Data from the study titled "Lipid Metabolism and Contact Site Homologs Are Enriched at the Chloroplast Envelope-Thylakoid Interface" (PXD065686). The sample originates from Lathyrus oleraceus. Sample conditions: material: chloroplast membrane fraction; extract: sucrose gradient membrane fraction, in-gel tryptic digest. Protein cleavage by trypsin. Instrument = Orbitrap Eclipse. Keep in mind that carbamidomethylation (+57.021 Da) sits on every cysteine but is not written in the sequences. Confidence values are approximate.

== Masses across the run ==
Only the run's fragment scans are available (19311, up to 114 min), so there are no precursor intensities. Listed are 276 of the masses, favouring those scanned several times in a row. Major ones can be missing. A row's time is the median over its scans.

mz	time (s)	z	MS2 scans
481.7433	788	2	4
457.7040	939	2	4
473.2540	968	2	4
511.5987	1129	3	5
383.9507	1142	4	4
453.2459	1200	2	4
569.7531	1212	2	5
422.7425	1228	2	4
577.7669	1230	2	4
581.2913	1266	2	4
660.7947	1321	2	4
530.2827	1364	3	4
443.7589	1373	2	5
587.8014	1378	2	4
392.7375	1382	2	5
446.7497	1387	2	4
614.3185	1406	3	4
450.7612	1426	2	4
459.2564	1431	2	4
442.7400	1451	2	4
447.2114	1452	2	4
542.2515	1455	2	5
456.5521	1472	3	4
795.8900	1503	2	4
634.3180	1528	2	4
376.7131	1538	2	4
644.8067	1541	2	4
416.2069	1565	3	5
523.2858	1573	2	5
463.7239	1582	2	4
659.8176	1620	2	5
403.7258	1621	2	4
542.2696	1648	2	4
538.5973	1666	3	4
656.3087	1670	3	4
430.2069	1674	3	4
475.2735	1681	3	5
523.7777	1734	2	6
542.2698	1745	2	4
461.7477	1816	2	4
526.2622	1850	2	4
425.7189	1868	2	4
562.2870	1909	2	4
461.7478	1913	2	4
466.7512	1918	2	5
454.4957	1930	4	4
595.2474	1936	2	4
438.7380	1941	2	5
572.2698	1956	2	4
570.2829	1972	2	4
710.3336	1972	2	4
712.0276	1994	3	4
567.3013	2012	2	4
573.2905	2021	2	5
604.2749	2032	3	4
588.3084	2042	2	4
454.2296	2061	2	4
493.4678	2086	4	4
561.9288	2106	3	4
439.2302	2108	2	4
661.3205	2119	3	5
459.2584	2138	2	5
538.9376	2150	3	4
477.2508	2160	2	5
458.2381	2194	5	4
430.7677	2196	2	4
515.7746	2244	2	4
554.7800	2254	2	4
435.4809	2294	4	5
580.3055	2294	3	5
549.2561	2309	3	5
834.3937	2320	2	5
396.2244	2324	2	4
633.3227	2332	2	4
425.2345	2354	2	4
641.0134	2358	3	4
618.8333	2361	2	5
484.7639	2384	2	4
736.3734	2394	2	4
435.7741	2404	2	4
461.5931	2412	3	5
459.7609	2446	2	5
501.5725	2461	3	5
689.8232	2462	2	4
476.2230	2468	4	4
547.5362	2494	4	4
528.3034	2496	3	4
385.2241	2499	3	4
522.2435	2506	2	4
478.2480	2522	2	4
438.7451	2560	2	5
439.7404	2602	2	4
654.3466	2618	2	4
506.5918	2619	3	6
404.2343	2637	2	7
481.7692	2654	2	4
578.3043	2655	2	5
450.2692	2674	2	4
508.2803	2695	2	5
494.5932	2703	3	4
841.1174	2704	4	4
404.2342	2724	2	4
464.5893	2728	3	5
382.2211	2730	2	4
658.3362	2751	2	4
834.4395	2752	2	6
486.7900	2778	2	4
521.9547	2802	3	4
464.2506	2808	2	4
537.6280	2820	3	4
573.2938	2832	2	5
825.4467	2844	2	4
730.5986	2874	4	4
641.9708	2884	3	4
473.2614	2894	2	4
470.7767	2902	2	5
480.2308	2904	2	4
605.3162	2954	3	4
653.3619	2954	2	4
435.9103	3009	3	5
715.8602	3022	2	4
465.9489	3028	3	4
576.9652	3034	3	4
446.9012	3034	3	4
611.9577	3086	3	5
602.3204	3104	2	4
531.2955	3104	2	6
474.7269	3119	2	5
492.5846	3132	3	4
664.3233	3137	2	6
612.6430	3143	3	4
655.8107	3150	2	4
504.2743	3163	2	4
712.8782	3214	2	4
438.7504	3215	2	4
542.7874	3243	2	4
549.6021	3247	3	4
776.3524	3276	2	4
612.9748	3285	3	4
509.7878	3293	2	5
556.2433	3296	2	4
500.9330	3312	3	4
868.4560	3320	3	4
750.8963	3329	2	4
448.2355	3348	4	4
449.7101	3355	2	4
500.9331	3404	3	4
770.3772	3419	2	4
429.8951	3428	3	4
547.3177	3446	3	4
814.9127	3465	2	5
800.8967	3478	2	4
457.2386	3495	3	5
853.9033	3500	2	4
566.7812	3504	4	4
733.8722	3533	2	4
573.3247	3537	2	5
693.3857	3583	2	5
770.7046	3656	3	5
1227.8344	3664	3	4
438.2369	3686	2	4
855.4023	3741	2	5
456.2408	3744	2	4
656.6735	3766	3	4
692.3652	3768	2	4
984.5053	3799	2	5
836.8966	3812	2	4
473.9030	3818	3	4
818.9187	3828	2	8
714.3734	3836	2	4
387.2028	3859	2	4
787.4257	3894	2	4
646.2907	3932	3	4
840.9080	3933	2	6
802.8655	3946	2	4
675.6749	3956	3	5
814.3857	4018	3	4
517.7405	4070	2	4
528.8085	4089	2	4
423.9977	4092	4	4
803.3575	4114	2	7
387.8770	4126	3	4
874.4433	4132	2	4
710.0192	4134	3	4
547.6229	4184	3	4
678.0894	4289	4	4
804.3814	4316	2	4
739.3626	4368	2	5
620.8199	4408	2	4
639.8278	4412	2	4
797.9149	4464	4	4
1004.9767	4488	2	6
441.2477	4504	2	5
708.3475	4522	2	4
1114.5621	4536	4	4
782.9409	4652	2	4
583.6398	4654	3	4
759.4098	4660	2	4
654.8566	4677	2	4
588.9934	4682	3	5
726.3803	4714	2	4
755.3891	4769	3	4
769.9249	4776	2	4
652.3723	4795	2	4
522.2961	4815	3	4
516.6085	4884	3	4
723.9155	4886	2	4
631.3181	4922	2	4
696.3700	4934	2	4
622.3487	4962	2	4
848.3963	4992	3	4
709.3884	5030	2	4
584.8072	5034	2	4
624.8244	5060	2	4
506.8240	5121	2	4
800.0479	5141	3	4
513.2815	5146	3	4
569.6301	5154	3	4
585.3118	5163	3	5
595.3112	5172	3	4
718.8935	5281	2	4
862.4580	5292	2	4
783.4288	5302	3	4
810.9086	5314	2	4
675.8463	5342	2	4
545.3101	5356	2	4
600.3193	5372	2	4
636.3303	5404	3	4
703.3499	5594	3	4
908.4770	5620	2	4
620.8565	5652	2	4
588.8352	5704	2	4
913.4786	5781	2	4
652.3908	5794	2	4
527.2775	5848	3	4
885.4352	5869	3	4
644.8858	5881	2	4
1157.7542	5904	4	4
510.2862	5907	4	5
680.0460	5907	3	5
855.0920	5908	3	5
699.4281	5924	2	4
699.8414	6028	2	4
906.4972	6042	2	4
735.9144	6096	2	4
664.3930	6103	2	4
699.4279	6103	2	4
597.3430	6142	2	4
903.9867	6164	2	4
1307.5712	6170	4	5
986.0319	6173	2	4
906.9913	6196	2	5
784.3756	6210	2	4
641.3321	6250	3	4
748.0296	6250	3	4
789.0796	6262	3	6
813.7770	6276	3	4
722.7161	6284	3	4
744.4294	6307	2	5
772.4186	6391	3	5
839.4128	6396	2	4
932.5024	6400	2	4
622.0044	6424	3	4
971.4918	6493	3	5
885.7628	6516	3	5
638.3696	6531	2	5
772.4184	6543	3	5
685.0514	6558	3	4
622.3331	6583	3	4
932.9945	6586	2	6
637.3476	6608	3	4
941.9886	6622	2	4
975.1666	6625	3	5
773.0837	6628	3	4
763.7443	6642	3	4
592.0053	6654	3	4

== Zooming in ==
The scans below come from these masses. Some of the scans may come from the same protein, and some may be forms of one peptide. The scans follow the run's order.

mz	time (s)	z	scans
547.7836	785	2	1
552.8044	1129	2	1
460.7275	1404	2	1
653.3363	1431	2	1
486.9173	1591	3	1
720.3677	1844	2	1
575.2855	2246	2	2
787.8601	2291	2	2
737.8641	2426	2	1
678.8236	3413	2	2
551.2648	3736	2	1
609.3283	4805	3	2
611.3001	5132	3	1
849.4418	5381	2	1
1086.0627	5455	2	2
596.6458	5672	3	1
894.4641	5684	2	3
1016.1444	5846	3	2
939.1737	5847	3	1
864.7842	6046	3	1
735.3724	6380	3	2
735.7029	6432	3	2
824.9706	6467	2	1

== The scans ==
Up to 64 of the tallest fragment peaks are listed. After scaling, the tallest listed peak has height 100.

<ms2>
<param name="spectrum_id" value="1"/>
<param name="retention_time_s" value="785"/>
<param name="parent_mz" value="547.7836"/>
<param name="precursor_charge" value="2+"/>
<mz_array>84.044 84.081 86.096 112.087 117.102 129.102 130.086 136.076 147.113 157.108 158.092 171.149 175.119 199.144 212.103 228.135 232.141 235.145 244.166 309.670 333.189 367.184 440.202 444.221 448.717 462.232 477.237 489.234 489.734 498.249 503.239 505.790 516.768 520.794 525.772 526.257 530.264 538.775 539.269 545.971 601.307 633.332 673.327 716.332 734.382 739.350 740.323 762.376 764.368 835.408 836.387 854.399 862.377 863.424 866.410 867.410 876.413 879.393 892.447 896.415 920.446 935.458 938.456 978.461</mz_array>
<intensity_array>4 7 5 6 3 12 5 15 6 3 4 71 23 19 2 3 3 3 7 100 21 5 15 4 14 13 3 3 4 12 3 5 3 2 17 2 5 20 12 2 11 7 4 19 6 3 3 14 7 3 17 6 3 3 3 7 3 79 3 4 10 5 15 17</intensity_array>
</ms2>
Match: VVYDRETGR
Est. probability: 99%
Protein: RRM domain-containing protein (KIW84_053485, A0A9D4WST4)
Assignments: 175.119: y1, 232.141: y2, 333.189: y3, 462.232: y4, 309.670: y5 2+, 367.184: y6 2+, 896.415: y7, 448.717: y7 2+, 498.249: y8 2+, 199.144: b2, 477.237: b4, 633.332: b5, 762.376: b6, 863.424: b7, 920.446: b8, 157.108: y1-H2O, 158.092: y1-NH3, 444.221: y4-H2O, 601.307: y5-NH3, 716.332: y6-NH3, 879.393: y7-NH3, 440.202: y7-NH3 2+, 978.461: y8-NH3, 489.734: y8-NH3 2+, 171.149: a2, 734.382: a6, 892.447: a8, 538.775: precursor-H2O 2+, 539.269: precursor-NH3 2+, 84.044: immonium E-H2O, 112.087: immonium R-NH3, 136.076: immonium Y

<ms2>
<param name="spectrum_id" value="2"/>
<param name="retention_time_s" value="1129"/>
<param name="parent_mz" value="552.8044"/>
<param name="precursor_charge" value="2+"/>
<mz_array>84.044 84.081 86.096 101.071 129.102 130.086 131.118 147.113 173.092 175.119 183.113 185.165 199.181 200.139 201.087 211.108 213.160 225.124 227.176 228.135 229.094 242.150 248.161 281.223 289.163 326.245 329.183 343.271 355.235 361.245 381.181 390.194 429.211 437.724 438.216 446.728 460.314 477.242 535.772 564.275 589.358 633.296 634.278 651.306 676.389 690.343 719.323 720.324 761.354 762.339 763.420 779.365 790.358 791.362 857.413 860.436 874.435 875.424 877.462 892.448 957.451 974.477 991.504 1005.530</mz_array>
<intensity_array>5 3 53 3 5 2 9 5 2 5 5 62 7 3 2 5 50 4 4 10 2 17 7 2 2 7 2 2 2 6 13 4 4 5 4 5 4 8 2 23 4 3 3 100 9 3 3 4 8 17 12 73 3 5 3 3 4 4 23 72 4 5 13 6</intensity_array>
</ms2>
Match: VLLQSSSTNR
Est. probability: 99%
Protein: Translocation and assembly module TamB C-terminal domain-containing protein (KIW84_060839, A0A9D4W2I9)
Assignments: 175.119: y1, 289.163: y2, 477.242: y4, 564.275: y5, 651.306: y6, 779.365: y7, 892.448: y8, 446.728: y8 2+, 1005.530: y9, 213.160: b2, 326.245: b3, 633.296: y6-H2O, 634.278: y6-NH3, 761.354: y7-H2O, 762.339: y7-NH3, 381.181: y7-H2O 2+, 874.435: y8-H2O, 875.424: y8-NH3, 437.724: y8-H2O 2+, 438.216: y8-NH3 2+, 185.165: a2, 199.181: LL-CO internal, 227.176: LL internal, 242.150: LQ internal, 329.183: LQS internal, 355.235: LLQ internal, 84.044: immonium Q-NH3, 86.096: immonium L/I, 101.071: immonium Q

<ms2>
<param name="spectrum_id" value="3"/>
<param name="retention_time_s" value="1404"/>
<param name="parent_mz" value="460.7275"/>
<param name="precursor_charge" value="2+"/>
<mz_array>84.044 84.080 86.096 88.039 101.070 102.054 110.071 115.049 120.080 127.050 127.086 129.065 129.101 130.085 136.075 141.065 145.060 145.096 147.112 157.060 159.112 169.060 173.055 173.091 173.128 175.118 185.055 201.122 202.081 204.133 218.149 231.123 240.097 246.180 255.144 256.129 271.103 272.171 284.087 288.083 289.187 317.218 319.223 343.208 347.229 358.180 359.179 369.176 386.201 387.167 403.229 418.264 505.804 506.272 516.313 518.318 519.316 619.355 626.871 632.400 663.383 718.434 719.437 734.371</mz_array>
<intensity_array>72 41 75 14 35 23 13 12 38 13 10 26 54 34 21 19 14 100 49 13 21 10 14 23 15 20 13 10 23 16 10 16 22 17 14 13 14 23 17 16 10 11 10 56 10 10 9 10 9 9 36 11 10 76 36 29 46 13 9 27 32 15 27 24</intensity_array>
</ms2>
Match: EGDLYAPR
Est. probability: 99%
Protein: Translocation and assembly module TamB C-terminal domain-containing protein (KIW84_060839, A0A9D4W2I9)
Assignments: 175.118: y1, 272.171: y2, 343.208: y3, 506.272: y4, 619.355: y5, 255.144: y2-NH3, 359.179: y6-NH3 2+, 169.060: b2-H2O, 284.087: b3-H2O, 102.054: a1, 84.044: immonium E-H2O, 86.096: immonium L/I, 88.039: immonium D, 136.075: immonium Y
Looks chimeric with: TADGDEGGKHQLITATVK/4 at m/z 460.99, with 147.112: y1, 173.091: b2, 246.180: y2, 347.229: y3, 418.264: y4, 519.316: y5, 632.400: y6

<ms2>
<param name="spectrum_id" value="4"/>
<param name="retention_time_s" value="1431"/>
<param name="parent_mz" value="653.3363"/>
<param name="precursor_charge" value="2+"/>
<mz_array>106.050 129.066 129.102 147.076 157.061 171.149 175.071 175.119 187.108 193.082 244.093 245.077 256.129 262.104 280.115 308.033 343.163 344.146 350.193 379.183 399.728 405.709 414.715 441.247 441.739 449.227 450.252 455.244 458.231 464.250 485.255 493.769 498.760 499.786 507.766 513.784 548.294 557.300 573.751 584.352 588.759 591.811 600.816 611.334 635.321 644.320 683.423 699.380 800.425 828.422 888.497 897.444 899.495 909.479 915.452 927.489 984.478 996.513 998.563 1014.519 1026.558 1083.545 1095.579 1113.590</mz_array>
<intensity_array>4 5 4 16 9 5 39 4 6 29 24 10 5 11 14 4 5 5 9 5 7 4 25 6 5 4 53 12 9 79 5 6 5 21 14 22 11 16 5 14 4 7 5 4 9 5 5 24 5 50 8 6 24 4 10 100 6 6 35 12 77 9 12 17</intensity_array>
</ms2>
Match: RKGLEDEVVSSS
Est. probability: 99%
Protein: Protein MITOFERRINLIKE 1 (KIW84_012746, A0A9D5BIA6)
Assignments: 106.050: y1, 193.082: y2, 280.115: y3, 379.183: y4, 584.352: b5, 699.380: b6, 350.193: b6 2+, 828.422: b7, 414.715: b7 2+, 927.489: b8, 464.250: b8 2+, 1026.558: b9, 513.784: b9 2+, 1113.590: b10, 557.300: b10 2+, 600.816: b11 2+, 175.071: y2-H2O, 262.104: y3-H2O, 405.709: b7-H2O 2+, 909.479: b8-H2O, 455.244: b8-H2O 2+, 1095.579: b10-H2O, 548.294: b10-H2O 2+, 591.811: b11-H2O 2+, 800.425: a7, 899.495: a8, 998.563: a9, 187.108: VS internal, 245.077: ED internal, 344.146: DEV internal

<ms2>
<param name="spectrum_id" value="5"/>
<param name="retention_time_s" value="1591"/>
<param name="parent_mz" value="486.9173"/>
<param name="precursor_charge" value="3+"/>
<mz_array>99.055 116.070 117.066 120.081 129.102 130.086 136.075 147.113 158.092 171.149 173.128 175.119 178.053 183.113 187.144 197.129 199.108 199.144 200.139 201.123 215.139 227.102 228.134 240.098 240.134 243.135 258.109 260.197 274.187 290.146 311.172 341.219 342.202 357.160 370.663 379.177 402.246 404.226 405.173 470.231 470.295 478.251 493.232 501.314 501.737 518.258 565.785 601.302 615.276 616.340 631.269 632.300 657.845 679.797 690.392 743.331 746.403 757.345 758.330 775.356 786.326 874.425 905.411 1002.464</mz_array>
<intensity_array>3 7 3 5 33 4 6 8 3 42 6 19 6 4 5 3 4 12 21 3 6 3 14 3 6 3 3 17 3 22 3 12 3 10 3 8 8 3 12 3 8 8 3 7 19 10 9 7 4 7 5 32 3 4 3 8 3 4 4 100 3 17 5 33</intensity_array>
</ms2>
Match: GSLAKPECDVQVR
Est. probability: 99%
Protein: Translocation and assembly module TamB C-terminal domain-containing protein (KIW84_060839, A0A9D4W2I9)
Assignments: 175.119: y1, 274.187: y2, 402.246: y3, 501.314: y4, 616.340: y5, 905.411: y7, 1002.464: y8, 501.737: y8 2+, 565.785: y9 2+, 601.302: y10 2+, 657.845: y11 2+, 158.092: y1-NH3, 240.134: b3-H2O, 311.172: b4-H2O, 117.066: a2

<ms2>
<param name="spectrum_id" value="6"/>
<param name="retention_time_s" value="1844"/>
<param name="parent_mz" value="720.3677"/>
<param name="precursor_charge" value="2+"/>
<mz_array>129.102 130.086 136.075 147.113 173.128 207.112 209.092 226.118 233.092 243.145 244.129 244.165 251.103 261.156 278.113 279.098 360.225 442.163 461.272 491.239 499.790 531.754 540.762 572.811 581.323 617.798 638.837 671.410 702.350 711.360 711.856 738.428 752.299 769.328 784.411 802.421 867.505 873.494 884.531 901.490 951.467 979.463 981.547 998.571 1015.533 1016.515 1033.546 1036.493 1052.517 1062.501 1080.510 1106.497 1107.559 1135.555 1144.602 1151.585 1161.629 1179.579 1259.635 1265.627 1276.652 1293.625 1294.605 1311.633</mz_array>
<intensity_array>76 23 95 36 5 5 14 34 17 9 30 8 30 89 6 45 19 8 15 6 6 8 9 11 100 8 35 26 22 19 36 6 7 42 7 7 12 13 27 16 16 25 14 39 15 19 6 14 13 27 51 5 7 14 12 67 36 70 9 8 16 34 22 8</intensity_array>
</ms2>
Match: YDYNGRPLTVNK
Est. probability: 99%
Protein: RRM domain-containing protein (KIW84_053485, A0A9D4WST4)
Assignments: 147.113: y1, 261.156: y2, 360.225: y3, 461.272: y4, 671.410: y6, 884.531: y8, 998.571: y9, 499.790: y9 2+, 1161.629: y10, 581.323: y10 2+, 638.837: y11 2+, 279.098: b2, 442.163: b3, 769.328: b6, 979.463: b8, 1080.510: b9, 540.762: b9 2+, 1179.579: b10, 1293.625: b11, 129.102: y1-H2O, 130.086: y1-NH3, 243.145: y2-H2O, 244.129: y2-NH3, 867.505: y8-NH3, 981.547: y9-NH3, 1144.602: y10-NH3, 572.811: y10-NH3 2+, 1259.635: y11-NH3, 752.299: b6-NH3, 1062.501: b9-H2O, 531.754: b9-H2O 2+, 251.103: a2, 951.467: a8, 1052.517: a9, 1151.585: a10, 1265.627: a11, 711.360: precursor-H2O 2+, 711.856: precursor-NH3 2+, 278.113: YN internal, 491.239: YNGR internal, 136.075: immonium Y

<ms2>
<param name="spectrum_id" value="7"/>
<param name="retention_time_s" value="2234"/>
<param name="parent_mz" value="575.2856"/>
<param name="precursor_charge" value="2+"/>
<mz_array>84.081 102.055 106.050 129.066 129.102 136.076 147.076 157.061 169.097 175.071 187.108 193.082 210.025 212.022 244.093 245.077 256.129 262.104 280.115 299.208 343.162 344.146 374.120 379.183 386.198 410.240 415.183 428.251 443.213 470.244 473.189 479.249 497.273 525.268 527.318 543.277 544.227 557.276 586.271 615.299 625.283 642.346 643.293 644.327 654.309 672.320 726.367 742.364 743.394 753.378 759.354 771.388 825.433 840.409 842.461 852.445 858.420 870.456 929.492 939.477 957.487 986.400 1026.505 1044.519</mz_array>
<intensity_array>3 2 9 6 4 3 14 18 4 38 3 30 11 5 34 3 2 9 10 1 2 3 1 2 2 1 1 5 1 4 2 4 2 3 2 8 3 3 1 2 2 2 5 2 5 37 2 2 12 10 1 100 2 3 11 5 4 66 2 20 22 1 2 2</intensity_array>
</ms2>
Compared with scan 4, the neutral mass is about 156.10 Da lighter. The peaks in common include scan 4's y1, y2, y3 and y4. Shifted by that mass, divided by the ion's charge: scan 4's b5 to 428.251 (b4 here), b6 to 543.277 (b5 here), b7 to 672.320 (b6 here), b8 to 771.388 (b7 here), b8 2+ to 386.198 (b7 2+ here).
Match: KGLEDEVVSSS
Est. probability: 99%
Protein: Protein MITOFERRINLIKE 1 (KIW84_012746, A0A9D5BIA6)
Assignments: 106.050: y1, 193.082: y2, 280.115: y3, 379.183: y4, 299.208: b3, 428.251: b4, 543.277: b5, 672.320: b6, 771.388: b7, 386.198: b7 2+, 870.456: b8, 957.487: b9, 479.249: b9 2+, 1044.519: b10, 175.071: y2-H2O, 262.104: y3-H2O, 169.097: b2-NH3, 410.240: b4-H2O, 525.268: b5-H2O, 654.309: b6-H2O, 753.378: b7-H2O, 852.445: b8-H2O, 939.477: b9-H2O, 470.244: b9-H2O 2+, 1026.505: b10-H2O, 644.327: a6, 743.394: a7, 842.461: a8, 929.492: a9, 187.108: VS internal, 245.077: ED internal, 344.146: DEV internal, 374.120: EDE internal, 415.183: GLED internal, 443.213: DEVV internal, 473.189: EDEV internal, 84.081: immonium K-NH3, 102.055: immonium E

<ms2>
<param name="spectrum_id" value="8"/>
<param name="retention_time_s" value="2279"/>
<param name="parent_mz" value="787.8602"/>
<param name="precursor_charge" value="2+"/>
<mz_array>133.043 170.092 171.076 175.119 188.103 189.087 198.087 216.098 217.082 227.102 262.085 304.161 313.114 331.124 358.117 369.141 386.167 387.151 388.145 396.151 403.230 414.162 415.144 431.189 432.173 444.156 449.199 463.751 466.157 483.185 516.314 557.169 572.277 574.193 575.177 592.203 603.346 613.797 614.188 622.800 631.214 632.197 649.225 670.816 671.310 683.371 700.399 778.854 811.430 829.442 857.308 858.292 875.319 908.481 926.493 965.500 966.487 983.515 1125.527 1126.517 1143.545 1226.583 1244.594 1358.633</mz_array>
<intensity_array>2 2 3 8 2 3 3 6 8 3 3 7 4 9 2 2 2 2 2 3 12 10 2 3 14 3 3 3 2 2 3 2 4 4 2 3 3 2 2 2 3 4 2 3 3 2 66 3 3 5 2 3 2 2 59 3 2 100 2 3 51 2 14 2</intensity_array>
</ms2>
Match: TDNTCGPEPSIVER
Est. probability: 99%
Protein: Violaxanthin de-epoxidase (KIW84_030223, A0A9D4XP18)
Assignments: 175.119: y1, 304.161: y2, 403.230: y3, 516.314: y4, 603.346: y5, 700.399: y6, 829.442: y7, 926.493: y8, 463.751: y8 2+, 983.515: y9, 1143.545: y10, 572.277: y10 2+, 1244.594: y11, 622.800: y11 2+, 1358.633: y12, 217.082: b2, 331.124: b3, 432.173: b4, 592.203: b5, 649.225: b6, 875.319: b8, 683.371: y6-NH3, 811.430: y7-H2O, 908.481: y8-H2O, 965.500: y9-H2O, 966.487: y9-NH3, 1125.527: y10-H2O, 1126.517: y10-NH3, 1226.583: y11-H2O, 613.797: y11-H2O 2+, 670.816: y12-H2O 2+, 671.310: y12-NH3 2+, 313.114: b3-H2O, 414.162: b4-H2O, 415.144: b4-NH3, 574.193: b5-H2O, 575.177: b5-NH3, 631.214: b6-H2O, 632.197: b6-NH3, 857.308: b8-H2O, 858.292: b8-NH3, 189.087: a2, 778.854: precursor-H2O 2+, 188.103: NT-CO internal, 198.087: NT-H2O internal, 216.098: NT internal, 227.102: PE internal, 262.085: TC internal, 444.156: CGPE internal, 133.043: immonium C(cam)

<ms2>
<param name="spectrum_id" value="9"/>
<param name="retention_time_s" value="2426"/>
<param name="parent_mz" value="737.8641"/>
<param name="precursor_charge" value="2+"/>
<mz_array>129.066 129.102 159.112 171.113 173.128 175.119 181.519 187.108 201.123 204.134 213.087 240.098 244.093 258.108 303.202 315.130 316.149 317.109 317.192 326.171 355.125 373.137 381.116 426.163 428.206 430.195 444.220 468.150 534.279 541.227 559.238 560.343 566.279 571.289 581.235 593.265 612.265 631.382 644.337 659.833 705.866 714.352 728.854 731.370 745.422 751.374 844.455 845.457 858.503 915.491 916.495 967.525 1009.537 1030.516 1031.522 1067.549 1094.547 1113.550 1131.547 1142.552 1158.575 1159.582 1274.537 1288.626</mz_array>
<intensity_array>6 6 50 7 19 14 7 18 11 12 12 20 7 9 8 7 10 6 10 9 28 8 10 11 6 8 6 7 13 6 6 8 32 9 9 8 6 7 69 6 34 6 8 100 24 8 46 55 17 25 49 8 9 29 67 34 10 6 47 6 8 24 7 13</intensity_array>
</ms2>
Match: SVEQDALSPTEAAR at M+1
Est. probability: 99%
Protein: Translocation and assembly module TamB C-terminal domain-containing protein (KIW84_060839, A0A9D4W2I9)
Assignments: 175.119: y1, 317.192: y3, 644.337: y6, 731.370: y7, 844.455: y8, 915.491: y9, 1030.516: y10, 1158.575: y11, 187.108: b2, 316.149: b3, 559.238: b5, 541.227: b5-H2O, 612.265: b6-H2O, 159.112: a2, 728.854: precursor-NH3 2+, 315.130: QDA internal, 355.125: EQD-H2O internal, 373.137: EQD internal, 845.457: y8 isotope, 916.495: y9 isotope, 1031.522: y10 isotope, 1159.582: y11 isotope

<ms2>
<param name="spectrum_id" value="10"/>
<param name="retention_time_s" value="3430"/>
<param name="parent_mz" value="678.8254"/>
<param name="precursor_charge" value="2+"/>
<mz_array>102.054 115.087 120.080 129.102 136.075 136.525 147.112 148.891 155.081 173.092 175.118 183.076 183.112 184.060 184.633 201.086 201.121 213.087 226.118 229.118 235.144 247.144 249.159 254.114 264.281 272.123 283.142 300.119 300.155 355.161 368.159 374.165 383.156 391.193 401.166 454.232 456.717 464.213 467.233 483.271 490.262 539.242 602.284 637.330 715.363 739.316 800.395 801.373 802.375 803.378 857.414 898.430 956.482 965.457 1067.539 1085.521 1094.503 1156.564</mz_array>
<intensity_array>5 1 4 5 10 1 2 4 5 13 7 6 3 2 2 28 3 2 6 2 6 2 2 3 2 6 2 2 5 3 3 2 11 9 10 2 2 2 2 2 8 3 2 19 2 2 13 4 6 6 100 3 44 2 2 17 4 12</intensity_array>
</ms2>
Match: EAAEVGYFVSER
Est. probability: 99%
Protein: Translocation and assembly module TamB C-terminal domain-containing protein (KIW84_060839, A0A9D4W2I9)
Assignments: 175.118: y1, 391.193: y3, 490.262: y4, 637.330: y5, 800.395: y6, 857.414: y7, 956.482: y8, 1085.521: y9, 1156.564: y10, 201.086: b2, 272.123: b3, 401.166: b4, 374.165: y3-NH3, 183.076: b2-H2O, 254.114: b3-H2O, 383.156: b4-H2O, 539.242: b6-H2O, 102.054: a1, 173.092: a2, 229.118: EV internal, 247.144: FV internal, 300.155: AEV internal, 368.159: GYF internal, 120.080: immonium F, 136.075: immonium Y
Looks chimeric with: VYESYLYYEK/2 at m/z 678.82, with 147.112: y1, 602.284: y4, 715.363: y5, 965.457: y7, 1094.503: y8

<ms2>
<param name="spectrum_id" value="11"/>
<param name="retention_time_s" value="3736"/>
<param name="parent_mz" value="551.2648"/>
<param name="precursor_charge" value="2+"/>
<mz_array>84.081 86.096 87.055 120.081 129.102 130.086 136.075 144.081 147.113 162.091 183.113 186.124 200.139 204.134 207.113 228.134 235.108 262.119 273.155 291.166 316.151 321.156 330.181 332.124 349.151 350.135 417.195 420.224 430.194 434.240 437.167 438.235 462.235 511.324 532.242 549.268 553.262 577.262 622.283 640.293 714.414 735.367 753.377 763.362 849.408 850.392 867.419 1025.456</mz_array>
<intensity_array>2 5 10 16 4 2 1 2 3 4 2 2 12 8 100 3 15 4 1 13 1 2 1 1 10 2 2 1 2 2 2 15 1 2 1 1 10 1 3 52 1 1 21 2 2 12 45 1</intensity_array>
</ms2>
Match: SFNISDFSGK
Est. probability: 99%
Protein: Violaxanthin de-epoxidase (KIW84_030223, A0A9D4XP18)
Assignments: 147.113: y1, 204.134: y2, 291.166: y3, 438.235: y4, 553.262: y5, 640.293: y6, 753.377: y7, 867.419: y8, 235.108: b2, 349.151: b3, 462.235: b4, 549.268: b5, 129.102: y1-H2O, 130.086: y1-NH3, 186.124: y2-H2O, 273.155: y3-H2O, 420.224: y4-H2O, 622.283: y6-H2O, 735.367: y7-H2O, 849.408: y8-H2O, 850.392: y8-NH3, 332.124: b3-NH3, 532.242: b5-NH3, 207.113: a2, 321.156: a3, 434.240: a4, 200.139: NI-CO internal, 228.134: NI internal, 262.119: FN internal, 316.151: ISD internal, 350.135: SDF internal, 430.194: NISD internal, 437.167: SDFS internal, 84.081: immonium K-NH3, 86.096: immonium L/I, 87.055: immonium N, 120.081: immonium F

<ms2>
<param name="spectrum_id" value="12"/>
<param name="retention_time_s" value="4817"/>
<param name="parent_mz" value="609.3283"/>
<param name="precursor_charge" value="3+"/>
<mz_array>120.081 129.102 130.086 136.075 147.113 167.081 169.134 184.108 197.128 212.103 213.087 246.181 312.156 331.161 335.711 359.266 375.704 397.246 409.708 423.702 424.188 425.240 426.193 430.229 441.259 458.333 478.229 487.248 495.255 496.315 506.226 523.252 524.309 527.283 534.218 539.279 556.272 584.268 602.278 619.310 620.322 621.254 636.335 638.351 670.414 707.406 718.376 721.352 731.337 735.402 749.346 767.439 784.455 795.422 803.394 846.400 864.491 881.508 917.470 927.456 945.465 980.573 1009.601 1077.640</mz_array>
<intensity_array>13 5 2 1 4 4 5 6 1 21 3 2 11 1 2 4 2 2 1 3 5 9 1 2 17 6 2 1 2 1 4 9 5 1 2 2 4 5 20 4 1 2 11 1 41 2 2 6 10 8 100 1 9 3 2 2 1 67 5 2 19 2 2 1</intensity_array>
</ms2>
Match: KSDVGDFPVPNPDVLVK
Est. probability: 99%
Protein: Violaxanthin de-epoxidase (KIW84_030223, A0A9D4XP18)
Assignments: 147.113: y1, 246.181: y2, 359.266: y3, 458.333: y4, 670.414: y6, 335.711: y6 2+, 784.455: y7, 881.508: y8, 441.259: y8 2+, 980.573: y9, 1077.640: y10, 331.161: b3, 430.229: b4, 487.248: b5, 602.278: b6, 749.346: b7, 846.400: b8, 423.702: b8 2+, 945.465: b9, 129.102: y1-H2O, 130.086: y1-NH3, 584.268: b6-H2O, 731.337: b7-H2O, 927.456: b9-H2O, 721.352: a7, 917.470: a9, 169.134: PV-CO internal, 184.108: PN-CO internal, 197.128: PV internal, 212.103: PN internal, 213.087: PD internal, 312.156: PDV internal, 425.240: PDVL internal, 523.252: PNPDV internal, 524.309: PDVLV internal, 636.335: PNPDVL internal, 120.081: immonium F

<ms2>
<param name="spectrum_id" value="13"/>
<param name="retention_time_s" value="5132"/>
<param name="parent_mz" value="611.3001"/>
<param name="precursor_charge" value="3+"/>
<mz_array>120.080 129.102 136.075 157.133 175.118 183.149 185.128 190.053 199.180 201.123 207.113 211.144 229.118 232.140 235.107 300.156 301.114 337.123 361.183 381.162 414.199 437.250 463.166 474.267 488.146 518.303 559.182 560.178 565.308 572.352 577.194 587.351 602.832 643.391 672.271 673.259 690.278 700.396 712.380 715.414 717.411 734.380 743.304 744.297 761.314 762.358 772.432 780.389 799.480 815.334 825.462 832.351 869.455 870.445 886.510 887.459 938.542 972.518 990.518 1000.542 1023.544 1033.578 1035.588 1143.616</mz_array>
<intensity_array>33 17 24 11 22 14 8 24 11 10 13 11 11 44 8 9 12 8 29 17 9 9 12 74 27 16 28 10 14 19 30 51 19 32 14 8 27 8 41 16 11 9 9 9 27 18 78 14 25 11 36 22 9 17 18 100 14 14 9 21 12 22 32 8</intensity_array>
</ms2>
Match: EM[+15.9949]NDAIAALDGQILEGR
Est. probability: 99%
Protein: RRM domain-containing protein (KIW84_053485, A0A9D4WST4)
Assignments: 175.118: y1, 232.140: y2, 361.183: y3, 474.267: y4, 587.351: y5, 715.414: y6, 772.432: y7, 887.459: y8, 1000.542: y9, 577.194: b5, 690.278: b6, 761.314: b7, 832.351: b8, 869.455: y8-H2O, 712.380: y14-H2O 2+, 488.146: b4-H2O, 559.182: b5-H2O, 672.271: b6-H2O, 743.304: b7-H2O, 157.133: AI-CO internal, 185.128: AI internal, 201.123: LD-CO internal, 229.118: LD internal, 300.156: DAI internal, 301.114: NDA internal, 414.199: NDAI internal

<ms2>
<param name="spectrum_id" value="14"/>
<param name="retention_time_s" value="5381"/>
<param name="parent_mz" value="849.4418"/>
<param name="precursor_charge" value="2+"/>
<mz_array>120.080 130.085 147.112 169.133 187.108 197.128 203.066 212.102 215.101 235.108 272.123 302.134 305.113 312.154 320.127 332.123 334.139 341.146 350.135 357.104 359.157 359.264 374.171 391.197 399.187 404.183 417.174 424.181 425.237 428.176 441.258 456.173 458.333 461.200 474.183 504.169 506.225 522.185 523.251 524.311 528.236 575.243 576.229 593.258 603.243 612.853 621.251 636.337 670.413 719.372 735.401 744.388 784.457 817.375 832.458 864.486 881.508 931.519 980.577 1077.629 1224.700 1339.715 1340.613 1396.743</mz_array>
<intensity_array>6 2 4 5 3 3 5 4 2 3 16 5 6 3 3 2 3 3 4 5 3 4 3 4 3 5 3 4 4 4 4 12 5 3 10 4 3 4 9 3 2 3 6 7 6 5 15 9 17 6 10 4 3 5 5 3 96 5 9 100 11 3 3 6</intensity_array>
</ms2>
Against scan 12, the neutral mass is about 128.09 Da lighter. The peaks in common include that scan's y3, y4, y6, y7, y8, y8 2+, y9 and y10. Shifted by that mass: that scan's b3 to 203.066 (b2 here), b4 to 302.134 (b3 here), b5 to 359.157 (b4 here), b6 to 474.183 (b5 here), b7 to 621.251 (b6 here).
Match: SDVGDFPVPNPDVLVK
Est. probability: 99%
Protein: Violaxanthin de-epoxidase (KIW84_030223, A0A9D4XP18)
Assignments: 147.112: y1, 359.264: y3, 458.333: y4, 670.413: y6, 784.457: y7, 881.508: y8, 441.258: y8 2+, 980.577: y9, 1077.629: y10, 1224.700: y11, 612.853: y11 2+, 1339.715: y12, 1396.743: y13, 203.066: b2, 302.134: b3, 359.157: b4, 474.183: b5, 621.251: b6, 817.375: b8, 130.085: y1-NH3, 864.486: y8-NH3, 341.146: b4-H2O, 456.173: b5-H2O, 603.243: b6-H2O, 593.258: a6, 169.133: PV-CO internal, 187.108: DV-CO internal, 197.128: PV internal, 212.102: PN internal, 215.101: DV internal, 272.123: DVG internal, 312.154: PDV internal, 320.127: GDF internal, 417.174: GDFP internal, 424.181: PNPD internal, 425.237: PDVL internal, 523.251: PNPDV internal, 524.311: PDVLV internal, 636.337: PNPDVL internal, 120.080: immonium F

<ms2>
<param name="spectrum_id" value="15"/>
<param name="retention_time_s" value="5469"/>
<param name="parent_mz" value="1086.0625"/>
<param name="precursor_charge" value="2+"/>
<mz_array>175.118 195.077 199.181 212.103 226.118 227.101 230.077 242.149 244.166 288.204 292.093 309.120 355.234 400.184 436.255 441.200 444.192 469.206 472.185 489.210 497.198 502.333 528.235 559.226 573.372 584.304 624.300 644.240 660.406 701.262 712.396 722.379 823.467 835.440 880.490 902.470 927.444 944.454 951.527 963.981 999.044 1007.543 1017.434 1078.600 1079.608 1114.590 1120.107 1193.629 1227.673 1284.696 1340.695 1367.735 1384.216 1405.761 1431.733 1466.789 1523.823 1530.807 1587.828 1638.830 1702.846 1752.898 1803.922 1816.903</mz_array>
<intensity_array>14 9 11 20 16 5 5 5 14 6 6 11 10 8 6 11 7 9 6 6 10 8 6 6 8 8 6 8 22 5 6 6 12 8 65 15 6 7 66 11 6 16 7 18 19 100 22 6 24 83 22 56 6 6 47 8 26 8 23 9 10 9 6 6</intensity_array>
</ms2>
Match: ILQNDGVM[+15.9949]GLYAGYSATLLR
Est. probability: 99%
Protein: Protein MITOFERRINLIKE 1 (KIW84_012746, A0A9D5BIA6)
Assignments: 175.118: y1, 288.204: y2, 502.333: y4, 573.372: y5, 660.406: y6, 823.467: y7, 880.490: y8, 951.527: y9, 1114.590: y10, 1227.673: y11, 1284.696: y12, 1431.733: y13, 1530.807: y14, 1587.828: y15, 1702.846: y16, 1816.903: y17, 355.234: b3, 584.304: b5, 944.454: b9, 1367.735: y13-CH4SO, 1523.823: y15-CH4SO, 1752.898: y17-CH4SO, 963.981: y18-H2O 2+, 624.300: b6-NH3, 722.379: b7-H2O, 199.181: a2, 230.077: ND internal, 242.149: LQ internal

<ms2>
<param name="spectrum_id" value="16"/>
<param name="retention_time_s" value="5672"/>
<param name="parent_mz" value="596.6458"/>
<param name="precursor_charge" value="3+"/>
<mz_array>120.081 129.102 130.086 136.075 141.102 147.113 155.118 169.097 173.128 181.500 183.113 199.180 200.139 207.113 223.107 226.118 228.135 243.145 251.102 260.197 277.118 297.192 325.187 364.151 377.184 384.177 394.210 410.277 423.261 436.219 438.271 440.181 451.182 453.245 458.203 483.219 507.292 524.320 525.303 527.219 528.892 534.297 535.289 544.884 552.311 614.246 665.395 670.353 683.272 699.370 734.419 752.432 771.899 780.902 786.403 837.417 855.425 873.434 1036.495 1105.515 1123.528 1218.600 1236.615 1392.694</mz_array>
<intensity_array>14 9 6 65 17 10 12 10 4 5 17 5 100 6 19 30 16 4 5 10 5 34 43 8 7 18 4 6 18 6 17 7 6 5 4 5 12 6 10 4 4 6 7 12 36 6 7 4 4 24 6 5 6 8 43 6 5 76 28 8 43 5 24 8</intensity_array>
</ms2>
Match: NLPAGVLSYSSFEYLK
Est. probability: 99%
Protein: Protein MITOFERRINLIKE 1 (KIW84_012746, A0A9D5BIA6)
Assignments: 147.113: y1, 260.197: y2, 423.261: y3, 699.370: y5, 786.403: y6, 873.434: y7, 1036.495: y8, 1123.528: y9, 1392.694: y12, 780.902: y14 2+, 228.135: b2, 325.187: b3, 453.245: b5, 552.311: b6, 665.395: b7, 752.432: b8, 1236.615: b12, 129.102: y1-H2O, 130.086: y1-NH3, 855.425: y7-H2O, 1105.515: y9-H2O, 771.899: y14-H2O 2+, 436.219: b5-NH3, 534.297: b6-H2O, 535.289: b6-NH3, 734.419: b8-H2O, 1218.600: b12-H2O, 200.139: a2, 297.192: a3, 524.320: a6, 141.102: PA-CO internal, 169.097: PA internal, 223.107: SY-CO internal, 226.118: PAG internal, 251.102: SY internal, 277.118: FE internal, 364.151: SFE internal, 438.271: PAGVL internal, 440.181: FEY internal, 451.182: SSFE internal, 525.303: PAGVLS internal, 120.081: immonium F, 136.075: immonium Y

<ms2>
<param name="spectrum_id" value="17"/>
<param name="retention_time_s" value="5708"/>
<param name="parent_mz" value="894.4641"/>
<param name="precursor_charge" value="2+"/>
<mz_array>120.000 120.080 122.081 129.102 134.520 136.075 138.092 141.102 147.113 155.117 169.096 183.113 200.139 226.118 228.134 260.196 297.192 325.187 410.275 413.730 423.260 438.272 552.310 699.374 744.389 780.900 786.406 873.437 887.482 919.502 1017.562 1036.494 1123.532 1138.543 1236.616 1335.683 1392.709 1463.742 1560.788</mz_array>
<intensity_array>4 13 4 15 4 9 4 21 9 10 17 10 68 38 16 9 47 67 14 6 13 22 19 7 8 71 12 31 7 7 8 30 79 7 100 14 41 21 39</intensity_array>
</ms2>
The same neutral mass as scan 16, at another charge. Shared peaks include scan 16's y3, y5, y6, y7, y8, y9, y12 and y14 2+.
Match: NLPAGVLSYSSFEYLK
Est. probability: 99%
Protein: Protein MITOFERRINLIKE 1 (KIW84_012746, A0A9D5BIA6)
Assignments: 147.113: y1, 260.196: y2, 423.260: y3, 699.374: y5, 786.406: y6, 873.437: y7, 1036.494: y8, 1123.532: y9, 1335.683: y11, 1392.709: y12, 1463.742: y13, 1560.788: y14, 780.900: y14 2+, 228.134: b2, 325.187: b3, 552.310: b6, 1236.616: b12, 129.102: y1-H2O, 200.139: a2, 297.192: a3, 141.102: PA-CO internal, 169.096: PA internal, 226.118: PAG internal, 438.272: PAGVL internal, 120.080: immonium F, 136.075: immonium Y

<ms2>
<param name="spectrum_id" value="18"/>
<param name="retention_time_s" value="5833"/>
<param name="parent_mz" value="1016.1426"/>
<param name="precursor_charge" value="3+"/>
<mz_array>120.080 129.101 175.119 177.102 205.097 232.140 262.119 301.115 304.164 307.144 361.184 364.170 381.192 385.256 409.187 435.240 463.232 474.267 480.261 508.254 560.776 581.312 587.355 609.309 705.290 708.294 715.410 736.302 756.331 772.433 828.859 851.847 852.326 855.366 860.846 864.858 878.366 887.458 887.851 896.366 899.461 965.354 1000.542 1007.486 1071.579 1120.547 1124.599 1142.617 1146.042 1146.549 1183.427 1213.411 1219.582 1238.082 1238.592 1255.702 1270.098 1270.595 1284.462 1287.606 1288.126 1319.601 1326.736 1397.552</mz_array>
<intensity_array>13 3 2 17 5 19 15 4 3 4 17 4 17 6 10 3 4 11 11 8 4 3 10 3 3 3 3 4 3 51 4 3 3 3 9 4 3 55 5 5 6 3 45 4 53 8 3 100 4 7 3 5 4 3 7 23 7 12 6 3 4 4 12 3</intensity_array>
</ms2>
Against scan 13, this peptide measures about 1214.53 Da heavier. Recurring here: that scan's y2, y3, y4, y5, y6, y7, y8 and y9.
Match: GFGFVTM[+15.9949]SDEKEM[+15.9949]NDAIAALDGQILEGR
Est. probability: 99%
Protein: RRM domain-containing protein (KIW84_053485, A0A9D4WST4)
Assignments: 175.119: y1, 232.140: y2, 361.184: y3, 474.267: y4, 587.355: y5, 715.410: y6, 772.433: y7, 887.458: y8, 1000.542: y9, 1071.579: y10, 1142.617: y11, 1255.702: y12, 1326.736: y13, 1146.042: y21 2+, 1270.098: y23 2+, 205.097: b2, 262.119: b3, 409.187: b4, 508.254: b5, 609.309: b6, 756.331: b7, 860.846: b15 2+, 896.366: b16 2+, 1124.599: y11-H2O, 1238.082: y23-CH4SO 2+, 851.847: b15-H2O 2+, 852.326: b15-NH3 2+, 887.851: b16-NH3 2+, 177.102: a2, 381.192: a4, 480.261: a5, 581.312: a6, 301.115: NDA internal, 304.164: GFV internal, 120.080: immonium F, 1146.549: y21 2+ isotope, 1238.592: y23-CH4SO 2+ isotope, 1270.595: y23 2+ isotope

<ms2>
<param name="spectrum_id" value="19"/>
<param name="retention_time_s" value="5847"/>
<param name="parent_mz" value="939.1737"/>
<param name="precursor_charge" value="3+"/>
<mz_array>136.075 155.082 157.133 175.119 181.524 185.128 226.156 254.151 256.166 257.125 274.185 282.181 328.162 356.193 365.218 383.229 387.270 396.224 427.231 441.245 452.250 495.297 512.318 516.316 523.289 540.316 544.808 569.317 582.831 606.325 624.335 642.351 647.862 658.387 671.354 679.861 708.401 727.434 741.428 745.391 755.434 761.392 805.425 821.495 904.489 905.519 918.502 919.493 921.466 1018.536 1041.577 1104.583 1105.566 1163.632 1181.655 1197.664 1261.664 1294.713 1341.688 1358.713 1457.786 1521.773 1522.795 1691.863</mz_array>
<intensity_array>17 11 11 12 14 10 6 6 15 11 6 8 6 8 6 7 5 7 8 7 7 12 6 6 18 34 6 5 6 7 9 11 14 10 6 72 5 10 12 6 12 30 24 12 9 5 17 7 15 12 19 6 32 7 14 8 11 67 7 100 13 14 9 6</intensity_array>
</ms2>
Match: ALAANVPAITTTGIYPGVSNVM[+15.9949]AAELVR
Est. probability: 99%
Protein: Saccharopine dehydrogenase NADP binding domain-containing protein (KIW84_074118, A0A9D4VRV3)
Assignments: 175.119: y1, 274.185: y2, 387.270: y3, 516.316: y4, 658.387: y6, 805.425: y7, 904.489: y8, 1018.536: y9, 1105.566: y10, 1261.664: y12, 1358.713: y13, 679.861: y13 2+, 1521.773: y14, 761.392: y14 2+, 1691.863: y16, 185.128: b2, 256.166: b3, 441.245: b5, 540.316: b6, 708.401: b8, 821.495: b9, 1181.655: b13, 1294.713: b14, 1457.786: b15, 741.428: y7-CH4SO, 1197.664: y12-CH4SO, 1341.688: y13-NH3, 647.862: y13-CH4SO 2+, 671.354: y13-NH3 2+, 523.289: b6-NH3, 905.519: b10-NH3, 1163.632: b13-H2O, 157.133: a2, 512.318: a6, 155.082: PG internal, 254.151: PGV internal, 257.125: AAN internal, 282.181: PAI internal, 356.193: AANV internal, 383.229: PAIT internal, 136.075: immonium Y

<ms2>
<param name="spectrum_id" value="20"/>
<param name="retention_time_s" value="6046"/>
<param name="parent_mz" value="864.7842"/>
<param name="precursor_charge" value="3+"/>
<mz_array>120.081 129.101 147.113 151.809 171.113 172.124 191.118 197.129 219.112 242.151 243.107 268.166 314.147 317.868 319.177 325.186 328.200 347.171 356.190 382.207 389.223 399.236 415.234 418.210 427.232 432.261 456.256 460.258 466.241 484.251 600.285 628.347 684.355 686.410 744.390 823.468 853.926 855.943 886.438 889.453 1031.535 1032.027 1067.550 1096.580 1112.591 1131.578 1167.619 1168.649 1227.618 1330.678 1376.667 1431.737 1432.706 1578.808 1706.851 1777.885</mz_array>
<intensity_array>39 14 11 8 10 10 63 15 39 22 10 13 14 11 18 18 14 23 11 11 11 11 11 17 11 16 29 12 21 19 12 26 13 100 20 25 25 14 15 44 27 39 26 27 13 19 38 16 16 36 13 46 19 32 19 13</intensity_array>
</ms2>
Match: AFIGAAGGGIAGAFTYACLHPLDTIK
Est. probability: 99%
Protein: Protein MITOFERRINLIKE 1 (KIW84_012746, A0A9D5BIA6)
Assignments: 147.113: y1, 686.410: y6, 823.468: y7, 1096.580: y9, 1167.619: y10, 1330.678: y11, 1431.737: y12, 1578.808: y13, 1706.851: y15, 853.926: y15 2+, 1777.885: y16, 889.453: y16 2+, 1031.535: y20 2+, 219.112: b2, 389.223: b4, 460.258: b5, 129.101: y1-H2O, 172.124: y3-H2O 2+, 684.355: b9-H2O, 191.118: a2, 432.261: a5, 171.113: IG internal, 242.151: IGA internal, 243.107: AGGG internal, 347.171: AGAF internal, 120.081: immonium F

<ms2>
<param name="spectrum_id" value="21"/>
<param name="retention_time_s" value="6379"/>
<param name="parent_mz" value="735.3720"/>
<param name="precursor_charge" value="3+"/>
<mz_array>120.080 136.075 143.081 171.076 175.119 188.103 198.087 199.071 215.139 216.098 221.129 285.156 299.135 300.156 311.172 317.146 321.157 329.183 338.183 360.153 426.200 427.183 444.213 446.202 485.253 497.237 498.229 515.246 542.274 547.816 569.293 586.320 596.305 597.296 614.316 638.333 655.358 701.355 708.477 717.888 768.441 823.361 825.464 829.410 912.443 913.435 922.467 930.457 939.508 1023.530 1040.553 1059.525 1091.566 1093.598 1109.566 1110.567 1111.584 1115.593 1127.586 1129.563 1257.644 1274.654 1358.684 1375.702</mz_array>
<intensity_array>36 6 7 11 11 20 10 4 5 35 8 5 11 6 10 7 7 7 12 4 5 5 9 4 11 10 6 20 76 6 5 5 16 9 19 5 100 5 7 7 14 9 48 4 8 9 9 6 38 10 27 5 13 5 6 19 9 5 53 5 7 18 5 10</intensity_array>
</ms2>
Match: NTLDAVSQTFSTNGILGFYR
Est. probability: 99%
Protein: Protein MITOFERRINLIKE 1 (KIW84_012746, A0A9D5BIA6)
Assignments: 175.119: y1, 338.183: y2, 485.253: y3, 542.274: y4, 655.358: y5, 768.441: y6, 825.464: y7, 939.508: y8, 1040.553: y9, 1127.586: y10, 1274.654: y11, 1375.702: y12, 216.098: b2, 329.183: b3, 444.213: b4, 515.246: b5, 614.316: b6, 701.355: b7, 829.410: b8, 930.457: b9, 321.157: y2-NH3, 638.333: y5-NH3, 1023.530: y9-NH3, 1109.566: y10-H2O, 1110.567: y10-NH3, 1358.684: y12-NH3, 198.087: b2-H2O, 199.071: b2-NH3, 311.172: b3-H2O, 426.200: b4-H2O, 427.183: b4-NH3, 497.237: b5-H2O, 596.305: b6-H2O, 597.296: b6-NH3, 912.443: b9-H2O, 913.435: b9-NH3, 188.103: a2, 586.320: a6, 215.139: TL internal, 285.156: NGI internal, 299.135: SQT-H2O internal, 300.156: LDA internal, 317.146: SQT internal, 360.153: STNG internal, 120.080: immonium F, 136.075: immonium Y

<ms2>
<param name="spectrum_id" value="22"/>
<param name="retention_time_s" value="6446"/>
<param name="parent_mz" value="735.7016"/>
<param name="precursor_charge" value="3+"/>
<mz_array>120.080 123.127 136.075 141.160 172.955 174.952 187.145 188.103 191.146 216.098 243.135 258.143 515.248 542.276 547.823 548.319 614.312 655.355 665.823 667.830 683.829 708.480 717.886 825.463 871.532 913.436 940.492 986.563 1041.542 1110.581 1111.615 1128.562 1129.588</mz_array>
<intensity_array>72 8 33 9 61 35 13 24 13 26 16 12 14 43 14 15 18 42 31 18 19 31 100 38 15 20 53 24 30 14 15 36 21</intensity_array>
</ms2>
Compared with scan 21, this peptide measures about 0.99 Da heavier. Recurring here: that scan's b2, b5, b6, y4, y5 and y7. Shifted by that mass: that scan's y8 to 940.492, y9 to 1041.542, y10 to 1128.562.
Match: NTLDAVSQTFSTN[+0.9840]GILGFYR
Est. probability: 90%
Protein: Protein MITOFERRINLIKE 1 (KIW84_012746, A0A9D5BIA6)
Assignments: 542.276: y4, 655.355: y5, 825.463: y7, 940.492: y8, 1041.542: y9, 1128.562: y10, 216.098: b2, 515.248: b5, 614.312: b6, 913.436: b9-NH3, 188.103: a2, 258.143: AVS internal, 120.080: immonium F, 136.075: immonium Y

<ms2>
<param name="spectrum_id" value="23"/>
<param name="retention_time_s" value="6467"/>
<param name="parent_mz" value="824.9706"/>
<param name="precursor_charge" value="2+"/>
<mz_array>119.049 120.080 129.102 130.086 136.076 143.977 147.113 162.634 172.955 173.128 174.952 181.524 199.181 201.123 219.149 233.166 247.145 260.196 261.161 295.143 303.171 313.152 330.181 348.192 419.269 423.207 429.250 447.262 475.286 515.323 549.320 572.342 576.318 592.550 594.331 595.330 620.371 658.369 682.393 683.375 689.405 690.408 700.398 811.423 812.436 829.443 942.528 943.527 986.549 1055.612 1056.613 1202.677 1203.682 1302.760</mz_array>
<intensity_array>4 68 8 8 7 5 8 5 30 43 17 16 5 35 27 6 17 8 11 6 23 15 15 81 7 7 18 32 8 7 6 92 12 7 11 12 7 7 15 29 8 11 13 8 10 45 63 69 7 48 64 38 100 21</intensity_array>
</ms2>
Match: SLFVFLIEQPSQLK
Est. probability: 99%
Protein: Uncharacterized protein (KIW84_011554, A0A9D5BF98)
Assignments: 147.113: y1, 260.196: y2, 475.286: y4, 572.342: y5, 700.398: y6, 829.443: y7, 942.528: y8, 1055.612: y9, 1202.677: y10, 201.123: b2, 348.192: b3, 447.262: b4, 594.331: b5, 129.102: y1-H2O, 130.086: y1-NH3, 682.393: y6-H2O, 683.375: y6-NH3, 811.423: y7-H2O, 330.181: b3-H2O, 429.250: b4-H2O, 576.318: b5-H2O, 689.405: b6-H2O, 173.128: a2, 419.269: a4, 219.149: FV-CO internal, 233.166: LF-CO internal, 247.145: FV internal, 261.161: LF internal, 295.143: QPS-H2O internal, 313.152: QPS internal, 120.080: immonium F, 943.527: y8 isotope

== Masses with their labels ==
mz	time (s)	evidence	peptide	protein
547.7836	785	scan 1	VVYDRETGR	RRM domain-containing protein (A0A9D4WST4)
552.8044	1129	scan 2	VLLQSSSTNR	Translocation and assembly module TamB C-terminal domain-containing protein (A0A9D4W2I9)
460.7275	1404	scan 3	EGDLYAPR	Translocation and assembly module TamB C-terminal domain-containing protein (A0A9D4W2I9)
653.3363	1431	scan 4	RKGLEDEVVSSS	Protein MITOFERRINLIKE 1 (A0A9D5BIA6)
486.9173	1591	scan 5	GSLAKPECDVQVR	Translocation and assembly module TamB C-terminal domain-containing protein (A0A9D4W2I9)
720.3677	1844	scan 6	YDYNGRPLTVNK	RRM domain-containing protein (A0A9D4WST4)
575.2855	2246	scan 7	KGLEDEVVSSS	Protein MITOFERRINLIKE 1 (A0A9D5BIA6)
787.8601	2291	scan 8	TDNTCGPEPSIVER	Violaxanthin de-epoxidase (A0A9D4XP18)
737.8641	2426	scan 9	SVEQDALSPTEAAR at M+1	Translocation and assembly module TamB C-terminal domain-containing protein (A0A9D4W2I9)
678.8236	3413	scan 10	EAAEVGYFVSER	Translocation and assembly module TamB C-terminal domain-containing protein (A0A9D4W2I9)
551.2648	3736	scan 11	SFNISDFSGK	Violaxanthin de-epoxidase (A0A9D4XP18)
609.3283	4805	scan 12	KSDVGDFPVPNPDVLVK	Violaxanthin de-epoxidase (A0A9D4XP18)
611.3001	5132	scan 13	EM[+15.9949]NDAIAALDGQILEGR	RRM domain-containing protein (A0A9D4WST4)
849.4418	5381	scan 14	SDVGDFPVPNPDVLVK	Violaxanthin de-epoxidase (A0A9D4XP18)
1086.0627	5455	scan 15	ILQNDGVM[+15.9949]GLYAGYSATLLR	Protein MITOFERRINLIKE 1 (A0A9D5BIA6)
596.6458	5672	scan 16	NLPAGVLSYSSFEYLK	Protein MITOFERRINLIKE 1 (A0A9D5BIA6)
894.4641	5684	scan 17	NLPAGVLSYSSFEYLK	Protein MITOFERRINLIKE 1 (A0A9D5BIA6)
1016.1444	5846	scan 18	GFGFVTM[+15.9949]SDEKEM[+15.9949]NDAIAALDGQILEGR	RRM domain-containing protein (A0A9D4WST4)
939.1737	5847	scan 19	ALAANVPAITTTGIYPGVSNVM[+15.9949]AAELVR	Saccharopine dehydrogenase NADP binding domain-containing protein (A0A9D4VRV3)
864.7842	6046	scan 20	AFIGAAGGGIAGAFTYACLHPLDTIK	Protein MITOFERRINLIKE 1 (A0A9D5BIA6)
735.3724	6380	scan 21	NTLDAVSQTFSTNGILGFYR	Protein MITOFERRINLIKE 1 (A0A9D5BIA6)
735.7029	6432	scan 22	NTLDAVSQTFSTN[+0.9840]GILGFYR	Protein MITOFERRINLIKE 1 (A0A9D5BIA6)
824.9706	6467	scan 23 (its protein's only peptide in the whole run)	SLFVFLIEQPSQLK	Uncharacterized protein (A0A9D5BF98) (rests on one peptide)

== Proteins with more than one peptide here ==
- Scans 1, 6, 13 and 18: 4 peptides of RRM domain-containing protein (KIW84_053485, A0A9D4WST4). These scans cover residues 203-214, 267-275 and 278-305 of its 321 residues.
- Scans 2, 3, 5, 9 and 10: 5 peptides of Translocation and assembly module TamB C-terminal domain-containing protein (KIW84_060839, A0A9D4W2I9). These scans cover residues 271-282, 1048-1055, 1548-1560, 2029-2042 and 2158-2167 of its 2178 residues.
- Scans 4, 7, 15, 16, 17, 20, 21 and 22: 6 peptides of Protein MITOFERRINLIKE 1 (KIW84_012746, A0A9D5BIA6). These scans cover residues 79-104, 118-137, 216-251 and 365-376 of its 376 residues.
- Scans 8, 11, 12 and 14: 4 peptides of Violaxanthin de-epoxidase (KIW84_030223, A0A9D4XP18). These scans cover residues 199-225 and 367-380 of its 467 residues.